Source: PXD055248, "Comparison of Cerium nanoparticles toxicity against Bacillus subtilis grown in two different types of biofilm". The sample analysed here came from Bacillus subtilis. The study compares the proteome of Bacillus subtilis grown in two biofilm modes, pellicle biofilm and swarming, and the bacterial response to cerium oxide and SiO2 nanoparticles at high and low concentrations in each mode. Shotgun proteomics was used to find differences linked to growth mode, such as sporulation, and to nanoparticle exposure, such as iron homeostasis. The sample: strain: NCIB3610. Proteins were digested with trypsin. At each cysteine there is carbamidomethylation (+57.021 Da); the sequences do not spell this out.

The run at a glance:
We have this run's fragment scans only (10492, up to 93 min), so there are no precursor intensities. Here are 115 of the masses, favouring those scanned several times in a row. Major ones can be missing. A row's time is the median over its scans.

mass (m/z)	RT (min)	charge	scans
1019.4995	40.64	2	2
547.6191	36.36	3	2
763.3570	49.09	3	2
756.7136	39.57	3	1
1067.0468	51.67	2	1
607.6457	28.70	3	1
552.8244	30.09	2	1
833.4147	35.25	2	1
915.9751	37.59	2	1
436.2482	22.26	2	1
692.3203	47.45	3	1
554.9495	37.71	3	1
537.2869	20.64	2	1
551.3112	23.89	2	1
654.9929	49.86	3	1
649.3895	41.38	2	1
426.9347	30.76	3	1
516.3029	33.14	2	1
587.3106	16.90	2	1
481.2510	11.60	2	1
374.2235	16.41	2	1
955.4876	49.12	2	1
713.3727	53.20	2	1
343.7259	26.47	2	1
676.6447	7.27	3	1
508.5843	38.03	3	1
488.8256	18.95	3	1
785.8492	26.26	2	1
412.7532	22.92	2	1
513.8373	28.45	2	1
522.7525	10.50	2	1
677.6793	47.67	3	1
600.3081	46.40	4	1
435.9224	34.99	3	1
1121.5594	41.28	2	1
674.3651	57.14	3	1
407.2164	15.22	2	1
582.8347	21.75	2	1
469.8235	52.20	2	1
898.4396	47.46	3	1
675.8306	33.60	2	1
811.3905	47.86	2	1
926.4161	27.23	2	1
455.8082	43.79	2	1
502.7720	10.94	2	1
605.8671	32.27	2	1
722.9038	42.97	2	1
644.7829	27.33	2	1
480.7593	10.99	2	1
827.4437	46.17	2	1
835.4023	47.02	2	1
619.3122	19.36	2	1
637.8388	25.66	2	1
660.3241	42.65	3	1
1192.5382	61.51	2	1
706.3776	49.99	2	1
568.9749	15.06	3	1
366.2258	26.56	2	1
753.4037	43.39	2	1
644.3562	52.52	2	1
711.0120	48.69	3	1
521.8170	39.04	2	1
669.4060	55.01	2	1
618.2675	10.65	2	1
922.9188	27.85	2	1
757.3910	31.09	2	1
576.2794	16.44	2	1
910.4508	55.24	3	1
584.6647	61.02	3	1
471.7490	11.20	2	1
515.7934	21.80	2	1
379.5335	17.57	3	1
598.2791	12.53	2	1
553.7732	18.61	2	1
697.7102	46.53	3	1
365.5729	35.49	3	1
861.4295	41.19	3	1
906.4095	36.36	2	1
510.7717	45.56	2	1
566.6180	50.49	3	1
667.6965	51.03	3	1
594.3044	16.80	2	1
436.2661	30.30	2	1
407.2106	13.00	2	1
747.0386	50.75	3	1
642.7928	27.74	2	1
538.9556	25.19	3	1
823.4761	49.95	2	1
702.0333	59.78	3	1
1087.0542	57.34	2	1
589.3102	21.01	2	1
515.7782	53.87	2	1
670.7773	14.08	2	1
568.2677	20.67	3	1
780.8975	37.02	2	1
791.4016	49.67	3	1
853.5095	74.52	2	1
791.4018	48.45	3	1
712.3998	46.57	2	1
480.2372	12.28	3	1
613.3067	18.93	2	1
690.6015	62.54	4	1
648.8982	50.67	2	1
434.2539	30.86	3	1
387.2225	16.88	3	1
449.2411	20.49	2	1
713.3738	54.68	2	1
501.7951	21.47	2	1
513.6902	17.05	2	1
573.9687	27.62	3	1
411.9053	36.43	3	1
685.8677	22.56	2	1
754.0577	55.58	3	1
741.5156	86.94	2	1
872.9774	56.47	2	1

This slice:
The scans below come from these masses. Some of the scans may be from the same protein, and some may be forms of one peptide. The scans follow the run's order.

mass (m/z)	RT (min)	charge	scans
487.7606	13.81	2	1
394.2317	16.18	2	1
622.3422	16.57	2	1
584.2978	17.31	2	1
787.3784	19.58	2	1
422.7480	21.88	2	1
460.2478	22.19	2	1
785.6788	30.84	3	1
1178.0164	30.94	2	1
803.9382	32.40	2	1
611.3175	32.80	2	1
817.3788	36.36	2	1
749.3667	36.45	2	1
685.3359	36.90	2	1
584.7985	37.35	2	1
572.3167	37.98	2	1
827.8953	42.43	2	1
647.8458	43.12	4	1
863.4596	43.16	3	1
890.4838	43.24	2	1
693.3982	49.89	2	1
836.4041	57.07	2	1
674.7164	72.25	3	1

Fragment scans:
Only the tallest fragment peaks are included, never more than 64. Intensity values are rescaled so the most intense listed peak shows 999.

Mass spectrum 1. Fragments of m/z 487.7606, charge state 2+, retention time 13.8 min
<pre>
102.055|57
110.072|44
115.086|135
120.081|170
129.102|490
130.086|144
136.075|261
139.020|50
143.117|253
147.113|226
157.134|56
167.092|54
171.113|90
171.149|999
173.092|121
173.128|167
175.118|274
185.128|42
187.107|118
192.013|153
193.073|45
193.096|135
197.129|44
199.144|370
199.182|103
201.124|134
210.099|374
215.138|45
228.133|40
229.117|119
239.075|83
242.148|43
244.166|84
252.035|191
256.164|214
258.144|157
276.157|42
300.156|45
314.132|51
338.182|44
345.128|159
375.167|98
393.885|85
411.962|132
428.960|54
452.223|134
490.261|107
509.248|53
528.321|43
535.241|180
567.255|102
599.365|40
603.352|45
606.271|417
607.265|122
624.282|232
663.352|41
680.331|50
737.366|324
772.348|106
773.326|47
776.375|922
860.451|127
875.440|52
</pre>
Annotated peaks:
a2	171.149
y8	776.375
y1-H2O	129.102
y6	606.271
b2	199.144
y1	147.113
b3	256.164
y5	535.241
y2-H2O	258.144
y1-NH3	130.086
imm(E)	102.055
y9	875.440
int GIA	242.148
y2	276.157
Call: VVGIAGSDEK
Est. probability: 99%
Competing matches: nothing close
Source protein: Putative NADP-dependent oxidoreductase YfmJ (yfmJ, O34812)

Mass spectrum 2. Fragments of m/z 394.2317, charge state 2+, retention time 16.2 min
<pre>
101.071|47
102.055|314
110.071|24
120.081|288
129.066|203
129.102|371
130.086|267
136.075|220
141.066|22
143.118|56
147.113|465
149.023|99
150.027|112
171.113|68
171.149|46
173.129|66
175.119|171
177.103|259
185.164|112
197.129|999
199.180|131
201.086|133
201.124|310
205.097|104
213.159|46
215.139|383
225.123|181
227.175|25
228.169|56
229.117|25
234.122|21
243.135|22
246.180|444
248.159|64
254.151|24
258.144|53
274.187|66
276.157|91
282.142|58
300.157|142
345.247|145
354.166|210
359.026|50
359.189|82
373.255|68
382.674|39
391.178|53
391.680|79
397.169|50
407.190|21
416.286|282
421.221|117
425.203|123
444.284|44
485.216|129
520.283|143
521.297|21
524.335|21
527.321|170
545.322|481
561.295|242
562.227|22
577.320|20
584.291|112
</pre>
Annotated peaks:
y5	545.322
y1	147.113
y2	246.180
a2	215.139
y1-H2O	129.102
a1	102.055
y4	416.286
y1-NH3	130.086
b3-H2O	354.166
b2-H2O	225.123
y5-H2O	527.321
y3	345.247
int EAV	300.157
b4-H2O	425.203
int EAV-H2O	282.142
y2-H2O	228.169
b2	243.135
Call: EIEAVVK
Est. probability: 98%
Competing matches: nothing close
Source protein: Putative amidohydrolase YhaA (yhaA, O07598)

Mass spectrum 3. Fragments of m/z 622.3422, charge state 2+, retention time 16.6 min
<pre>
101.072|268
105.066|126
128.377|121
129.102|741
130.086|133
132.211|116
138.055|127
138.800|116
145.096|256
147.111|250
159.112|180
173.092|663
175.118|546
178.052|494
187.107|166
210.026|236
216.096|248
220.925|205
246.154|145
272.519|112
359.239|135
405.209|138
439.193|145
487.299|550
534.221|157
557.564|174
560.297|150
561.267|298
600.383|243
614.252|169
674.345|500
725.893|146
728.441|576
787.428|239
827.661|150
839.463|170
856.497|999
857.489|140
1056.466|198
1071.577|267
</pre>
Annotated peaks:
y7	856.497
b2	173.092
y6	728.441
y4	487.299
y1	175.118
imm(Q)	101.072
y9	1071.577
a2	145.096
int SQ	216.096
y5	600.383
y7-NH3	839.463
y2	246.154
y3	359.239
Call: TASQQQIQLAR
Est. probability: 99%
Competing matches: nothing close
Source protein: Putative NADP-dependent oxidoreductase YfmJ (yfmJ, O34812)

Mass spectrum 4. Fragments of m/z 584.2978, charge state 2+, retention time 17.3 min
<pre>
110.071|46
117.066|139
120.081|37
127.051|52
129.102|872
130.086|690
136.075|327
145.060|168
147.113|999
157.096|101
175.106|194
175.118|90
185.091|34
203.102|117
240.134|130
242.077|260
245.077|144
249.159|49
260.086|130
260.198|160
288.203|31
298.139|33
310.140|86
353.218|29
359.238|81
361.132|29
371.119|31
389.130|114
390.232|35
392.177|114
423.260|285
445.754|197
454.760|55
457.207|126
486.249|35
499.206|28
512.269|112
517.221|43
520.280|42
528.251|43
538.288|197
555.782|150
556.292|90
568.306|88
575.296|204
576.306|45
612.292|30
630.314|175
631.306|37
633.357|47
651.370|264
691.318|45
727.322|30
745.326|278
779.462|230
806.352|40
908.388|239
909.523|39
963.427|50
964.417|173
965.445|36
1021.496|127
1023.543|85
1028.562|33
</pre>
Annotated peaks:
y1	147.113
y1-H2O	129.102
y1-NH3	130.086
imm(Y)	136.075
y3	423.260
b7	745.326
y5	651.370
b3-H2O	242.077
b8	908.388
y6	779.462
parent-H2O^2	575.296
y7-H2O^2	445.754
y4	538.288
b6	630.314
b2	145.060
y2	260.198
y9^2	555.782
int DE	245.077
a2	117.066
b3	260.086
b9	1021.496
b4	389.130
y8^2	512.269
y8	1023.543
y7^2	454.760
b2-H2O	127.051
y5-H2O	633.357
b5	517.221
y4-H2O	520.280
y6^2	390.232
b4-H2O	371.119
b6-H2O	612.292
b7-H2O	727.322
a4	361.132
b5-H2O	499.206
Call: GSDEKIDYLK
Est. probability: 99%
Competing matches: nothing close
Source protein: Putative NADP-dependent oxidoreductase YfmJ (yfmJ, O34812)

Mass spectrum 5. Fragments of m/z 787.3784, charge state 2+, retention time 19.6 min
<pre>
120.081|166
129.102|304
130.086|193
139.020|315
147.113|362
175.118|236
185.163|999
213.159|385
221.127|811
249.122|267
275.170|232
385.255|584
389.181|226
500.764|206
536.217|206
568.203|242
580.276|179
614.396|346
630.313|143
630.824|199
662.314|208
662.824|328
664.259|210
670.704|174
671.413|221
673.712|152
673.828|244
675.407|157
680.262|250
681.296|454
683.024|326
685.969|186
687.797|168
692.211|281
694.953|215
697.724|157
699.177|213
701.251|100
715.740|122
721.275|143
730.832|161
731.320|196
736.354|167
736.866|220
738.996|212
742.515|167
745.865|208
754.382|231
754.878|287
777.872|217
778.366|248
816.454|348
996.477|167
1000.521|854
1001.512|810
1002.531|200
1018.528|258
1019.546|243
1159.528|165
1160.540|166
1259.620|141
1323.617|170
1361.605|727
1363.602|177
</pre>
Annotated peaks:
a2	185.163
y12	1361.605
y12^2	681.296
b2	213.159
y1	147.113
y1-H2O	129.102
parent-H2O^2	778.366
y3	275.170
y1-NH3	130.086
y10^2	580.276
y9	996.477
imm(F)	120.081
y10 13C	1160.540
y10	1159.528
y13^2	730.832
Call: IVSDYSDRFSEGAK
Est. probability: 80%
Competing matches: nothing close
Source protein: Putative NADP-dependent oxidoreductase YfmJ (yfmJ, O34812), if the peptide is right

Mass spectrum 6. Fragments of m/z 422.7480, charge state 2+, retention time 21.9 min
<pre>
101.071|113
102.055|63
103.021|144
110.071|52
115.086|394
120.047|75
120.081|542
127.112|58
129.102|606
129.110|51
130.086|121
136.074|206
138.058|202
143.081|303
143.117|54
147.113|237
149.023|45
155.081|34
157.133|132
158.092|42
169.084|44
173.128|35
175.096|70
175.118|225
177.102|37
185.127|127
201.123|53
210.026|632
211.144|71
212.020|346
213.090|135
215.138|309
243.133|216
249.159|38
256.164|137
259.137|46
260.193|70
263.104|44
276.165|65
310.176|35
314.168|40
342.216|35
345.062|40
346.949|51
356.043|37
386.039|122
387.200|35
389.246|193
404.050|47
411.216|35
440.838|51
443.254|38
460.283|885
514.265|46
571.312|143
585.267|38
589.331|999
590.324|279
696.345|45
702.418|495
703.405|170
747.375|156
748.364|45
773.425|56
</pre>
Annotated peaks:
y5	589.331
y4	460.283
y6	702.418
a2	115.086
b2	143.081
y1	175.118
y3	389.246
y5-H2O	571.312
b3	256.164
y2	276.165
imm(E)	102.055
y2-NH3	259.137
y1-NH3	158.092
int ALE	314.168
y4-NH3	443.254
Call: AALEALTR
Est. probability: 99%
Competing matches: nothing close
Source protein: Enoyl-[acyl-carrier-protein] reductase [NADPH] FabL (fabL, P71079)

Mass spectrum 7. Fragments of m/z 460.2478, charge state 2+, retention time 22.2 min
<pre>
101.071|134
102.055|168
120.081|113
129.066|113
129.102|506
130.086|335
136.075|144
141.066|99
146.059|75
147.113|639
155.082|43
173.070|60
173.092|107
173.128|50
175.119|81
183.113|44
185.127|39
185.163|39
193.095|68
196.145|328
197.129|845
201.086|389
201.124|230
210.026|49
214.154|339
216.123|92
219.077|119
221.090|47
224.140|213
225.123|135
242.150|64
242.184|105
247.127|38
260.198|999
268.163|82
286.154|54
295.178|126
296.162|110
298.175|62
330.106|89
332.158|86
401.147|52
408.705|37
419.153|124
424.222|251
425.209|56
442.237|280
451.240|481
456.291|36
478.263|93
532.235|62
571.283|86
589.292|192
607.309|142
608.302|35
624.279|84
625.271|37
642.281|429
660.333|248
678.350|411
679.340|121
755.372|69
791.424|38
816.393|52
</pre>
Annotated peaks:
y2	260.198
y1	147.113
y1-H2O	129.102
parent-H2O^2	451.240
b5-H2O	642.281
y5	678.350
int AE	201.086
a2	214.154
y1-NH3	130.086
b4	442.237
b4-H2O	424.222
y5-H2O	660.333
b2-H2O	224.140
y4-H2O	589.292
imm(E)	102.055
y4	607.309
b2-NH3	225.123
a1	101.071
b3-H2O	295.178
int AEW(+31.99)	419.153
b3-NH3	296.162
int AE-CO	173.092
y3	478.263
b6-H2O	755.372
b2	242.150
b4-NH3	425.209
int AEW(+31.99)-H2O	401.147
int LA	185.127
y6	791.424
Call: QLAEW(+31.99)LK
Est. probability: 90%
Competing matches: nothing close
Source protein: Putative NADP-dependent oxidoreductase YfmJ (yfmJ, O34812)

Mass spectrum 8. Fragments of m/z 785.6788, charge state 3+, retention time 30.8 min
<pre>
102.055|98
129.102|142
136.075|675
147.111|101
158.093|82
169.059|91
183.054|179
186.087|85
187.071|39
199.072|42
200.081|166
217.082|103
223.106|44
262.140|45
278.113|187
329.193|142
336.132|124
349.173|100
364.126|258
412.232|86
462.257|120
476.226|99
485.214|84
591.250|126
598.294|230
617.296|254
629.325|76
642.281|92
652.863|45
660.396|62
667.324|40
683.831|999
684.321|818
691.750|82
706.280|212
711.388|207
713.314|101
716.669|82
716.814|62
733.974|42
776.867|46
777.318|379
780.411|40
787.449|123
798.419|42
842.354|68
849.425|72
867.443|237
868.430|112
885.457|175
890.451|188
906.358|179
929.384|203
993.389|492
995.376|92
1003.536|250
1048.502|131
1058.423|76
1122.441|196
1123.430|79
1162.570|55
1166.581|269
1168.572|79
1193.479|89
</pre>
Annotated peaks:
imm(Y)	136.075
y9	993.389
y7	777.318
b9-H2O	867.443
b6	598.294
y6	706.280
b7	711.388
y10	1122.441
y8	906.358
b9	885.457
y3	329.193
b10	1048.502
y5	591.250
y4	476.226
imm(E)	102.055
y6-CH4SO	642.281
y11	1193.479
y4-CH4SO	412.232
int PVCGA	485.214
y1-NH3	158.093
b11	1162.570
b8	798.419
b8-H2O	780.411
Call: IPVCGAISSYNAESEADDM(+15.99)GPR
Est. probability: 99%
Competing matches: nothing close
Source protein: Putative NADP-dependent oxidoreductase YfmJ (yfmJ, O34812)

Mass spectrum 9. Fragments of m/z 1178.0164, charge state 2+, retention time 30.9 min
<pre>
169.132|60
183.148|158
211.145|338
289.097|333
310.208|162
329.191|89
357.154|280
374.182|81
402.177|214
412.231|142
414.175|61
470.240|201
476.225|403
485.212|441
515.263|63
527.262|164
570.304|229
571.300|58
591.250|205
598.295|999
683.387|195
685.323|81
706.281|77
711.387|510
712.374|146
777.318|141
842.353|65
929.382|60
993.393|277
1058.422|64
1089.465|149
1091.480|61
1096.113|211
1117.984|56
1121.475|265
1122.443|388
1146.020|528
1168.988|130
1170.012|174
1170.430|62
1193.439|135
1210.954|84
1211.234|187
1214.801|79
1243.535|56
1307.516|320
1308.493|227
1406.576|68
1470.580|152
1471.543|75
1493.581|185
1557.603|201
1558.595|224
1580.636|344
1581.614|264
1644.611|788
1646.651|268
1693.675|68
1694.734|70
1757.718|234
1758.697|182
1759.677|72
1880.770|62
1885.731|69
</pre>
Same neutral mass as scan 8, at another charge and at about the same time. The peaks in common include scan 8's b7, y3, y4, y5, y6, y7, y9 and y10.
Annotated peaks:
b6	598.295
b7	711.387
int PVCGA	485.212
y4	476.225
y10	1122.443
y15-CH4SO	1580.636
b2	211.145
int CGA	289.097
y12	1307.516
y9	993.393
y21^2	1121.475
y16	1757.718
a6	570.304
y14 13C	1558.595
int CGAI	402.177
y5	591.250
y14	1557.603
b4	470.240
a7	683.387
b5	527.262
b3	310.208
a2	183.148
y13	1470.580
y21-CH4SO^2	1089.465
y4-CH4SO	412.231
y7	777.318
parent-H2O^2	1168.988
y3	329.191
y6	706.281
y13-CH4SO	1406.576
Call: IPVCGAISSYNAESEADDM(+15.99)GPR
Est. probability: 99%
Competing matches: nothing close
Source protein: Putative NADP-dependent oxidoreductase YfmJ (yfmJ, O34812)

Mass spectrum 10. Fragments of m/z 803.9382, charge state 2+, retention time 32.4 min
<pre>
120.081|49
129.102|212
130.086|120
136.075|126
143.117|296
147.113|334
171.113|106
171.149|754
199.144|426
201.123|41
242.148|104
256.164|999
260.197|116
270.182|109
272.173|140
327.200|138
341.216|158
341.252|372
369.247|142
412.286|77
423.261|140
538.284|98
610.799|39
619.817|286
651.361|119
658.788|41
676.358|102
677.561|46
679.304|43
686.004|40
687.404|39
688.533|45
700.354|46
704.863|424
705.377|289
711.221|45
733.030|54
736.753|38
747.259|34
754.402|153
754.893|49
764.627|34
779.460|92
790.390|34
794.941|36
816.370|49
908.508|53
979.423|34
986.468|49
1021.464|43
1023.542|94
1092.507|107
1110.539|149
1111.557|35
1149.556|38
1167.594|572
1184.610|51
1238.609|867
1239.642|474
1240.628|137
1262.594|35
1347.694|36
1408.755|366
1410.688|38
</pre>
Against scan 4, this peptide measures about 439.28 Da heavier. The peaks in common include that scan's y1, y2, y3, y4, y5, y6 and y8. Moved by the same mass: scan 4's b7 to 1184.610 (b12 here), b8 to 1347.694 (b13 here).
Annotated peaks:
b3	256.164
y11	1238.609
a2	171.149
y10	1167.594
b2	199.144
y13^2	704.863
a4	341.252
y13	1408.755
y1	147.113
int GI-CO	143.117
y11^2	619.817
y1-H2O	129.102
int VGIA	341.216
y14^2	754.402
b4	369.247
y3	423.261
imm(Y)	136.075
y1-NH3	130.086
y5	651.361
y2	260.197
int VGI	270.182
int GI	171.113
int GIA	242.148
y12^2	676.358
y4	538.284
y8	1023.542
y6	779.460
y7	908.508
b12	1184.610
y11-H2O^2	610.799
y10-H2O	1149.556
parent-H2O^2	794.941
b13	1347.694
Call: VVGIAGSDEKIDYLK
Est. probability: 99%
Competing matches: nothing close
Source protein: Putative NADP-dependent oxidoreductase YfmJ (yfmJ, O34812)

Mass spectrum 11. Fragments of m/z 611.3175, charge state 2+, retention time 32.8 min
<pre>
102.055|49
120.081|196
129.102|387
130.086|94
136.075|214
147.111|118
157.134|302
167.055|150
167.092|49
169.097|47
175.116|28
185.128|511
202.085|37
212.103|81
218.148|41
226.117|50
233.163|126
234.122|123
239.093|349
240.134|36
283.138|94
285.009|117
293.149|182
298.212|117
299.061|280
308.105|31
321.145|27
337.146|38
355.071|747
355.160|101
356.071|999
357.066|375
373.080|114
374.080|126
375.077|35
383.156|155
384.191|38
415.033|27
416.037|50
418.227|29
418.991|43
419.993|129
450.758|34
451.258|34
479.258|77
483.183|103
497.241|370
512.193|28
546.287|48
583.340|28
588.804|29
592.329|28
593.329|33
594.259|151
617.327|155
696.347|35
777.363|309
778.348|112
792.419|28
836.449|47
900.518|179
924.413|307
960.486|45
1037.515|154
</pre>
Annotated peaks:
b2	185.128
y1-H2O	129.102
y7	777.363
y8	924.413
a2	157.134
imm(F)	120.081
y6	617.327
y9	1037.515
y1	147.111
b3	298.212
y1-NH3	130.086
imm(E)	102.055
y5	546.287
y2	218.148
y4	418.227
Call: ALLFCAQEAAK
Est. probability: 99%
Competing matches: nothing close
Source protein: Enoyl-[acyl-carrier-protein] reductase [NADPH] FabL (fabL, P71079)

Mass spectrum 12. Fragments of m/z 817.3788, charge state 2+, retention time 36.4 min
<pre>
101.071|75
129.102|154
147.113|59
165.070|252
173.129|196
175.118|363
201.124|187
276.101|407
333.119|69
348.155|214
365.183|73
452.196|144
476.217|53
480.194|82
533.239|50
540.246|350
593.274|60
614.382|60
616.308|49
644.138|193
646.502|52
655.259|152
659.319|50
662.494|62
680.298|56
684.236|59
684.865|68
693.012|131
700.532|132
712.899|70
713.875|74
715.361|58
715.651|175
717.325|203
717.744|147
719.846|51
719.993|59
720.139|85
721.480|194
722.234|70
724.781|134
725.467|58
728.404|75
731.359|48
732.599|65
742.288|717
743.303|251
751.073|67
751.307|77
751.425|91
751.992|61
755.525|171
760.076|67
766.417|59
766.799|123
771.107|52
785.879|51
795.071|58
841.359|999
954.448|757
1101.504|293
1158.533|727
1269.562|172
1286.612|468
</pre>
Annotated peaks:
y7	841.359
y8	954.448
y10	1158.533
y6	742.288
y11	1286.612
int M(+15.99)Q	276.101
y1	175.118
y4	540.246
y9	1101.504
b3	348.155
y12^2	717.325
a2	173.129
b2	201.124
y11-NH3	1269.562
y5	655.259
imm(Q)	101.071
int M(+15.99)QG	333.119
b6	680.298
b4	476.217
b5	533.239
b6-CH4SO	616.308
Call: SLM(+15.99)QGFIVSDYSDR
Est. probability: 99%
Competing matches: nothing close
Source protein: Putative NADP-dependent oxidoreductase YfmJ (yfmJ, O34812)

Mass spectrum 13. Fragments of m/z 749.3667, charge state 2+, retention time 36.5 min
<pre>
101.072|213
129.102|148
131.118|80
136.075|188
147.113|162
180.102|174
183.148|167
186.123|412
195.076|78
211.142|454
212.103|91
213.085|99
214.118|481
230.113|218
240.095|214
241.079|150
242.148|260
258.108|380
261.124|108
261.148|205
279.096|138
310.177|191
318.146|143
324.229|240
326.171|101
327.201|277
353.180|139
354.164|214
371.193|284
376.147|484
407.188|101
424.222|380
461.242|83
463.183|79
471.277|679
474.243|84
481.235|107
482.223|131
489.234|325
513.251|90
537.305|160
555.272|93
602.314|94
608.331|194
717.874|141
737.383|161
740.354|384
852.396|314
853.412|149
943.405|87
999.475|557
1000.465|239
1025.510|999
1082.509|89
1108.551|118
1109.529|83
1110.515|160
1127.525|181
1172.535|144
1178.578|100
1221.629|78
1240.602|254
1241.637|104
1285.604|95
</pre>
Annotated peaks:
y8	999.475
parent-H2O^2	740.354
y3	424.222
b2	258.108
y7	852.396
b3	371.193
int LQ	242.148
y10	1240.602
a2	230.113
b3-NH3	354.164
b2-H2O	240.095
a1	101.072
y5	608.331
y2	310.177
imm(Y)	136.075
y9	1127.525
y1	147.113
y6	737.383
y4	537.305
y9-NH3	1110.515
b2-NH3	241.079
y1-H2O	129.102
b3-H2O	353.180
b4-NH3	482.223
b4-H2O	481.235
y3-NH3	407.188
y9-H2O^2	555.272
b8-H2O	943.405
y9-H2O	1109.529
int FDEA	463.183
Call: QELQFDEAINYK
Est. probability: 99%
Competing matches: nothing close
Source protein: Putative NADP-dependent oxidoreductase YfmJ (yfmJ, O34812)

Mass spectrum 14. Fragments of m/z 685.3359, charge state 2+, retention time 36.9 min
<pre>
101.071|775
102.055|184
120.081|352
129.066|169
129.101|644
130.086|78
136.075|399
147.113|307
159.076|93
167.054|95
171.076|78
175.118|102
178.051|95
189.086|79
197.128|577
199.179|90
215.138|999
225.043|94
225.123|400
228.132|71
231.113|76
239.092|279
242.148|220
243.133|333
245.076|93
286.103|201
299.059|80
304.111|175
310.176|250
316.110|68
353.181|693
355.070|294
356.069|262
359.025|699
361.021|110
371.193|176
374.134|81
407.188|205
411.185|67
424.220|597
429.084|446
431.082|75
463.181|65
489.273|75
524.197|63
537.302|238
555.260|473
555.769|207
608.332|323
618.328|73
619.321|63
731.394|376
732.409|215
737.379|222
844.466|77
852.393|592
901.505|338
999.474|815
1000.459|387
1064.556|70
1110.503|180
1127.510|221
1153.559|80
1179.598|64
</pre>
Compared with scan 13, the neutral mass is about 128.06 Da lighter. The peaks in common include that scan's y1, y2, y3, y4, y5, y6, y7 and y8. Moved by the same mass: that scan's b3 to 243.133 (b2 here).
Annotated peaks:
a2	215.138
y8	999.474
imm(Q)	101.071
b3-H2O	353.181
y1-H2O	129.101
y3	424.220
y7	852.393
y9-H2O^2	555.260
b2-H2O	225.123
imm(Y)	136.075
imm(F)	120.081
b2	243.133
y5	608.332
y1	147.113
y2	310.176
y4	537.302
y6	737.379
int LQ	242.148
y3-NH3	407.188
a1	102.055
y9-NH3	1110.503
b3	371.193
int DE	245.076
y1-NH3	130.086
int IN	228.132
int DEA	316.110
int FDEA	463.181
Call: ELQFDEAINYK
Est. probability: 99%
Competing matches: nothing close
Source protein: Putative NADP-dependent oxidoreductase YfmJ (yfmJ, O34812)

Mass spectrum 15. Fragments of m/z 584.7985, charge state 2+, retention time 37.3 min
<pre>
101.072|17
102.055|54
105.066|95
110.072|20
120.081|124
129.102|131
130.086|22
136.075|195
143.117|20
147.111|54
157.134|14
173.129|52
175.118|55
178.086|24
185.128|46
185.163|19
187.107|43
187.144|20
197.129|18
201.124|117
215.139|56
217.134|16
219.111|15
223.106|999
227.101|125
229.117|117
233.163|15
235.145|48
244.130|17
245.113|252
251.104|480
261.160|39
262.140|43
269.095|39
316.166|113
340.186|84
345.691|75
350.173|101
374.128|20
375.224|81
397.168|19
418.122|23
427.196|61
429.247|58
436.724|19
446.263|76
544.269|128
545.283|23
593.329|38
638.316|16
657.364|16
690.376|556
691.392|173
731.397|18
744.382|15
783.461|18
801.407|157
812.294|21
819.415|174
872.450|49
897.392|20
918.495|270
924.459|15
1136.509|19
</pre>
Annotated peaks:
a2	223.106
y6	690.376
b2	251.104
y8	918.495
y2-NH3	245.113
imm(Y)	136.075
y7	819.415
y7-H2O	801.407
y1-H2O	129.102
int EP	227.101
imm(F)	120.081
int VE	229.117
int VE-CO	201.124
int PFA	316.166
b3	350.173
y3	375.224
y4	446.263
y6^2	345.691
int PFAL	429.247
imm(E)	102.055
y1	147.111
int AL	185.128
y2	262.140
y5	593.329
y1-NH3	130.086
y2-H2O	244.130
int FA	219.111
int AL-CO	157.134
Call: SYVEPFALDK
Est. probability: 99%
Competing matches: nothing close
Source protein: Putative NADP-dependent oxidoreductase YfmJ (yfmJ, O34812)

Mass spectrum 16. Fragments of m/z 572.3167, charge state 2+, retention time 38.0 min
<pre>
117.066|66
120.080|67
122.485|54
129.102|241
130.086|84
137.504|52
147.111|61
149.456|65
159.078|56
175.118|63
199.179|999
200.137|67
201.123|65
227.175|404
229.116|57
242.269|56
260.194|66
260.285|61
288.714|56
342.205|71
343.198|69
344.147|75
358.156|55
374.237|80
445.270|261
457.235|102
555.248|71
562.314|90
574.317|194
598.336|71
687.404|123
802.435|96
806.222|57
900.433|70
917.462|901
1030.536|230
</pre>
Annotated peaks:
a2	199.179
y8	917.462
b2	227.175
y4	445.270
y1-H2O	129.102
y9	1030.536
y5	574.317
y6	687.404
b4	457.235
y7	802.435
y1-NH3	130.086
y3	374.237
int LDD	344.147
b3	342.205
y8-NH3	900.433
y2	260.194
int LD-CO	201.123
y1	147.111
int LD	229.116
Call: LLDDIEANLK
Est. probability: 99%
Competing matches: nothing close
Source protein: HTH-type transcriptional regulator GlvR (glvR, P54717)

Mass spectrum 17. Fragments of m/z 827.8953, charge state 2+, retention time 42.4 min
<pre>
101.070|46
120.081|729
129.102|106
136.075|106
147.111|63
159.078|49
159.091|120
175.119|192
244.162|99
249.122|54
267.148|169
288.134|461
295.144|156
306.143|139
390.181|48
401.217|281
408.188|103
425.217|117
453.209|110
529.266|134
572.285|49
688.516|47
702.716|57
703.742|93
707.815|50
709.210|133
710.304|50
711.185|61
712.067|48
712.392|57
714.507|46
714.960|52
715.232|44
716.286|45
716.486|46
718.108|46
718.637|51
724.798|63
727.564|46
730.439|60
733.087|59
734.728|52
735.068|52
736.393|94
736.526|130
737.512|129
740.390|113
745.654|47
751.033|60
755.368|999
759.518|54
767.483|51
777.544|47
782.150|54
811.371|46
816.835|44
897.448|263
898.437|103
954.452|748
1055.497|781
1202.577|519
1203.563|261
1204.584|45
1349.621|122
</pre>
Annotated peaks:
y6	755.368
y10	1055.497
y9	954.452
imm(F)	120.081
y11	1202.577
b3-H2O	288.134
y3	401.217
y8	897.448
y1	175.119
int FF-CO	267.148
int FF	295.144
b3	306.143
y4	529.266
a4	425.217
b4	453.209
int TF	249.122
b2	159.078
b8-H2O	811.371
imm(Q)	101.070
Call: GTFFFTGAAPEQPER
Est. probability: 99%
Competing matches: nothing close
Source protein: Putative amidohydrolase YhaA (yhaA, O07598)

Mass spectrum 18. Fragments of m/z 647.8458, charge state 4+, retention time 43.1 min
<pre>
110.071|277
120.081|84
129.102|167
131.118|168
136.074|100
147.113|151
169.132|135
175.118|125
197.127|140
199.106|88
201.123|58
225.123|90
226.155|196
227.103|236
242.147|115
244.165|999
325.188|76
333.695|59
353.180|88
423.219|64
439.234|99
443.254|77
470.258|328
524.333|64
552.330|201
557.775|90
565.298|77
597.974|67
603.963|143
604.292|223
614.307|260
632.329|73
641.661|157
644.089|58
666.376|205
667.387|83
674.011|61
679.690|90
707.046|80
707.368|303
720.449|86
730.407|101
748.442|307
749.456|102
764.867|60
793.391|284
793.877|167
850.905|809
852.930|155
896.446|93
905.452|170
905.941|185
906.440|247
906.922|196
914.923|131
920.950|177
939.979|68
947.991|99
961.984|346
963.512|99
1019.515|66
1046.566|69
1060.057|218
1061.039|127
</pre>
Annotated peaks:
y2	244.165
b16^2	961.984
y4	470.258
b7	748.442
imm(H)	110.071
y15^3	614.307
int PE	227.103
b15^3 13C	604.292
b18^2	1060.057
y6	666.376
b5	552.330
y2-H2O	226.155
y15^2	920.950
b15^2	905.452
y1-H2O	129.102
b16^3	641.661
y1	147.113
b15^3	603.963
int PV	197.127
int PV-CO	169.132
y12^2	730.407
b4	439.234
b15-H2O^2	896.446
y17^3	679.690
int PE-CO	199.106
a7	720.449
imm(F)	120.081
b18^3	707.046
b8^2	443.254
b10^2	565.298
b6^2	325.188
int PVPE	423.219
b17^3	674.011
y6^2	333.695
Call: RPQGIPVHEDFRFETIPVPEPK
Est. probability: 99%
Competing matches: nothing close
Source protein: Putative NADP-dependent oxidoreductase YfmJ (yfmJ, O34812)

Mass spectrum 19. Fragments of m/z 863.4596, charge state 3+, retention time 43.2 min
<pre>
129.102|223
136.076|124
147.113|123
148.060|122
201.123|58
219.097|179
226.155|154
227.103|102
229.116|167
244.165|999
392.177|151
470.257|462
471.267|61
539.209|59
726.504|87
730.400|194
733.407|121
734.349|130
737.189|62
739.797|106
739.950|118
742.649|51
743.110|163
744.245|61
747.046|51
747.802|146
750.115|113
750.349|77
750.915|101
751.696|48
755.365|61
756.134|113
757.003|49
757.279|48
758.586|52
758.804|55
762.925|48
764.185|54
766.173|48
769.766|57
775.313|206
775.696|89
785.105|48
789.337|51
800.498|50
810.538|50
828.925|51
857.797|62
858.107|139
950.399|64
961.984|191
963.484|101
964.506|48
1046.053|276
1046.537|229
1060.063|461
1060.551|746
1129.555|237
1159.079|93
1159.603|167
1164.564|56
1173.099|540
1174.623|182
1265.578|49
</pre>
The same neutral mass as scan 18, in a different charge state and at about the same time. The peaks in common include scan 18's b16^2, b18^2, y1, y2, y4 and y12^2.
Annotated peaks:
y2	244.165
b20^2	1173.099
y4	470.257
b18^2	1060.063
b10	1129.555
y1-H2O	129.102
y12^2	730.400
b16^2	961.984
y20-NH3^2	1159.603
y2-H2O	226.155
y1	147.113
parent-NH3^3	857.797
Call: RPQGIPVHEDFRFETIPVPEPK
Est. probability: 60%
Competing matches: nothing close
Source protein: Putative NADP-dependent oxidoreductase YfmJ (yfmJ, O34812), if the peptide is right

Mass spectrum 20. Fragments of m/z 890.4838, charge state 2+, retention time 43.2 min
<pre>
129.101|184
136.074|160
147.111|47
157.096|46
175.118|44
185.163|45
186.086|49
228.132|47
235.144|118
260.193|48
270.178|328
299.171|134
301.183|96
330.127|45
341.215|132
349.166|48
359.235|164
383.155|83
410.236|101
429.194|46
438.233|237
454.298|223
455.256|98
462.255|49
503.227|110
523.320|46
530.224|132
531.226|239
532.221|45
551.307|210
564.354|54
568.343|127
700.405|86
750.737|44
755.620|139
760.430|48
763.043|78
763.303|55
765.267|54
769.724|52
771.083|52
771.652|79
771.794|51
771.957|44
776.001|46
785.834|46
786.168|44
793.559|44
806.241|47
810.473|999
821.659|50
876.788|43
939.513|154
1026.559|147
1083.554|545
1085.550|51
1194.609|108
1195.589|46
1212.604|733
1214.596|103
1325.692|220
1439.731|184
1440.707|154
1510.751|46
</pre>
Annotated peaks:
y8	810.473
y12	1212.604
y11	1083.554
b3	270.178
b5-NH3	438.233
y13	1325.692
b6-NH3	551.307
a2	129.101
y14	1439.731
y3	359.235
y9	939.513
b4	341.215
b6	568.343
y12-H2O	1194.609
b5	455.256
int AN	186.086
int NI	228.132
y12-NH3	1195.589
y15	1510.751
b2	157.096
y1	175.118
Call: GVLANIEGSEPGPTVALR
Est. probability: 99%
Competing matches: nothing close
Source protein: Putative amidohydrolase YhaA (yhaA, O07598)

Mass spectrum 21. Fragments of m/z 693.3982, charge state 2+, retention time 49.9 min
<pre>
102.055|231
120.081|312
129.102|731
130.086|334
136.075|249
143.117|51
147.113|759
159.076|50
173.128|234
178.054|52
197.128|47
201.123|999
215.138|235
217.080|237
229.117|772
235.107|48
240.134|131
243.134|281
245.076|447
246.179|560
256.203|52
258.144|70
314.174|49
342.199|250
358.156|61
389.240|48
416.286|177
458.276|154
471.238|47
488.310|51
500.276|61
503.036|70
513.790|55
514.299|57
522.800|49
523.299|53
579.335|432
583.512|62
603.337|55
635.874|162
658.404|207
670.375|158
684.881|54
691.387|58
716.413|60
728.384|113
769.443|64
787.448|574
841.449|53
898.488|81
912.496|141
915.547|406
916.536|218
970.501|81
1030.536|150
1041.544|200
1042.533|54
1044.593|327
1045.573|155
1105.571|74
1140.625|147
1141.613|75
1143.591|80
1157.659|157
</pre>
Relative to scan 2, this peptide measures about 598.33 Da heavier. The peaks in common include scan 2's y1, y2 and y4. Moved by the same mass: scan 2's b2 to 841.449 (b7 here).
Annotated peaks:
a2	201.123
b2	229.117
y1	147.113
y1-H2O	129.102
y7	787.448
y2	246.179
y10^2	579.335
y8	915.547
y1-NH3	130.086
y9	1044.593
int LE	243.134
b3	342.199
int LE-CO	215.138
imm(E)	102.055
y6	658.404
b9	1041.544
y4	416.286
y11^2	635.874
y10	1157.659
y8^2	458.276
b10	1140.625
int EK-H2O	240.134
b6	728.384
b8	970.501
int EK	258.144
y7-H2O	769.443
y9-H2O^2	513.790
parent-NH3^2	684.881
b7	841.449
y9^2 13C	523.299
y9^2	522.800
b4	471.238
Call: DILEKEIEAVVK
Est. probability: 99%
Competing matches: nothing close
Source protein: Putative amidohydrolase YhaA (yhaA, O07598)
Probably mixed in: DELDQALDVIEK [z=2] - b2 245.076, b3 358.156, y3 389.240, y6 716.413, y9 1030.536

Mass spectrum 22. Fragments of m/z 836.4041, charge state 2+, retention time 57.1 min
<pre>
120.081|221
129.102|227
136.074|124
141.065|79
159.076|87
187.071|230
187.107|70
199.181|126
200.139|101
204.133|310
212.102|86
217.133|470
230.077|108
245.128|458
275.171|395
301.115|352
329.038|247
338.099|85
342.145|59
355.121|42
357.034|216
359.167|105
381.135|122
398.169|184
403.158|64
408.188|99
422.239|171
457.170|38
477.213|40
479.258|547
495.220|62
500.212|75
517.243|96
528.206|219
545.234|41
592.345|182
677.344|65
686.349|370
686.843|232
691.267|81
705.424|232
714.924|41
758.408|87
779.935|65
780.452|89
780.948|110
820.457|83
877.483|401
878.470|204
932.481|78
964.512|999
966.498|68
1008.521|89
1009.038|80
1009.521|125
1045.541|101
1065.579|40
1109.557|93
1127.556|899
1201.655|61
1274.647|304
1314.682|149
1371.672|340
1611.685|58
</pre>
Annotated peaks: none
Call: unknown

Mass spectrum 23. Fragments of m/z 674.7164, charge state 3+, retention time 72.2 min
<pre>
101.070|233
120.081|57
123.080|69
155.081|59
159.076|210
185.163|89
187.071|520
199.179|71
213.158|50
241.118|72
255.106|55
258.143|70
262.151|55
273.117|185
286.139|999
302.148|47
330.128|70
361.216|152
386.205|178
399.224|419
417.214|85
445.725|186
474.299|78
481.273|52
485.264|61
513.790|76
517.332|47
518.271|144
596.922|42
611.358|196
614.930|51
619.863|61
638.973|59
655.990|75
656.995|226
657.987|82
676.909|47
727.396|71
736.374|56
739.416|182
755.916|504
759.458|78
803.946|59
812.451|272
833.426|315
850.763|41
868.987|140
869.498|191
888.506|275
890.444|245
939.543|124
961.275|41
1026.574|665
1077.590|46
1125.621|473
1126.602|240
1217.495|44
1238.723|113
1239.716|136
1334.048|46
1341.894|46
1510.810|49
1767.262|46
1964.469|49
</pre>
Annotated peaks:
b3	286.139
y9	1026.574
b2	187.071
y14^2	755.916
y10	1125.621
b4	399.224
y15^2	812.451
imm(Q)	101.070
a2	159.076
y5	611.358
int GSQ	273.117
y6	739.416
y3	361.216
y16^2	868.987
y11 13C	1239.716
y8	939.543
y11	1238.723
int VL-CO	185.163
y4	474.299
y9^2	513.790
y13^2	727.396
a3	258.143
y11^2	619.863
y15-NH3^2	803.946
int GSQ-H2O	255.106
y2	262.151
int VL	213.158
y14	1510.810
Call: DAVLIGSQIVSSLQHIVSR
Est. probability: 99%
Competing matches: nothing close
Source protein: Putative amidohydrolase YhaA (yhaA, O07598)

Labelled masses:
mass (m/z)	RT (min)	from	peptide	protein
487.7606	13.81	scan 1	VVGIAGSDEK	yfmJ
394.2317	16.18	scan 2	EIEAVVK	yhaA
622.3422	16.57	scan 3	TASQQQIQLAR	yfmJ
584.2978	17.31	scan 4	GSDEKIDYLK	yfmJ
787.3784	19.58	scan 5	IVSDYSDRFSEGAK (uncertain)	yfmJ, if the peptide is right
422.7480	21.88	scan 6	AALEALTR	fabL
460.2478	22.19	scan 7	QLAEW(+31.99)LK	yfmJ
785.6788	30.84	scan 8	IPVCGAISSYNAESEADDM(+15.99)GPR	yfmJ
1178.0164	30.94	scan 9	IPVCGAISSYNAESEADDM(+15.99)GPR	yfmJ
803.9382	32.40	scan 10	VVGIAGSDEKIDYLK	yfmJ
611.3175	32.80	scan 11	ALLFCAQEAAK	fabL
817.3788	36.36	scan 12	SLM(+15.99)QGFIVSDYSDR	yfmJ
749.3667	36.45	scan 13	QELQFDEAINYK	yfmJ
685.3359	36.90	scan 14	ELQFDEAINYK	yfmJ
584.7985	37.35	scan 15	SYVEPFALDK	yfmJ
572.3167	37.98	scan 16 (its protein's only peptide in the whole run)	LLDDIEANLK	glvR (rests on one peptide)
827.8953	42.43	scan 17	GTFFFTGAAPEQPER	yhaA
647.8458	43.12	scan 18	RPQGIPVHEDFRFETIPVPEPK	yfmJ
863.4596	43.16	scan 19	RPQGIPVHEDFRFETIPVPEPK (uncertain)	yfmJ, if the peptide is right
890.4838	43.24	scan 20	GVLANIEGSEPGPTVALR	yhaA
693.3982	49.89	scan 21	DILEKEIEAVVK	yhaA
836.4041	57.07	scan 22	not assigned	-
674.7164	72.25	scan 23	DAVLIGSQIVSSLQHIVSR	yhaA

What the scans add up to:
- Scans 1, 3, 4, 7, 8, 9, 10, 12, 13, 14, 15 and 18: 11 peptides of Putative NADP-dependent oxidoreductase YfmJ (yfmJ, O34812). These scans cover residues 2-34, 60-69, 173-199, 241-262, 272-285 and 292-298 of its 339 residues. Scans 5 and 19 may belong here too.
- Scans 2, 17, 20, 21 and 23: 5 peptides of Putative amidohydrolase YhaA (yhaA, O07598). These scans cover residues 64-81, 212-230, 273-284 and 349-363 of its 396 residues.
- Scans 6 and 11: 2 peptides of Enoyl-[acyl-carrier-protein] reductase [NADPH] FabL (fabL, P71079). These scans cover residues 116-126 and 159-166 of its 250 residues.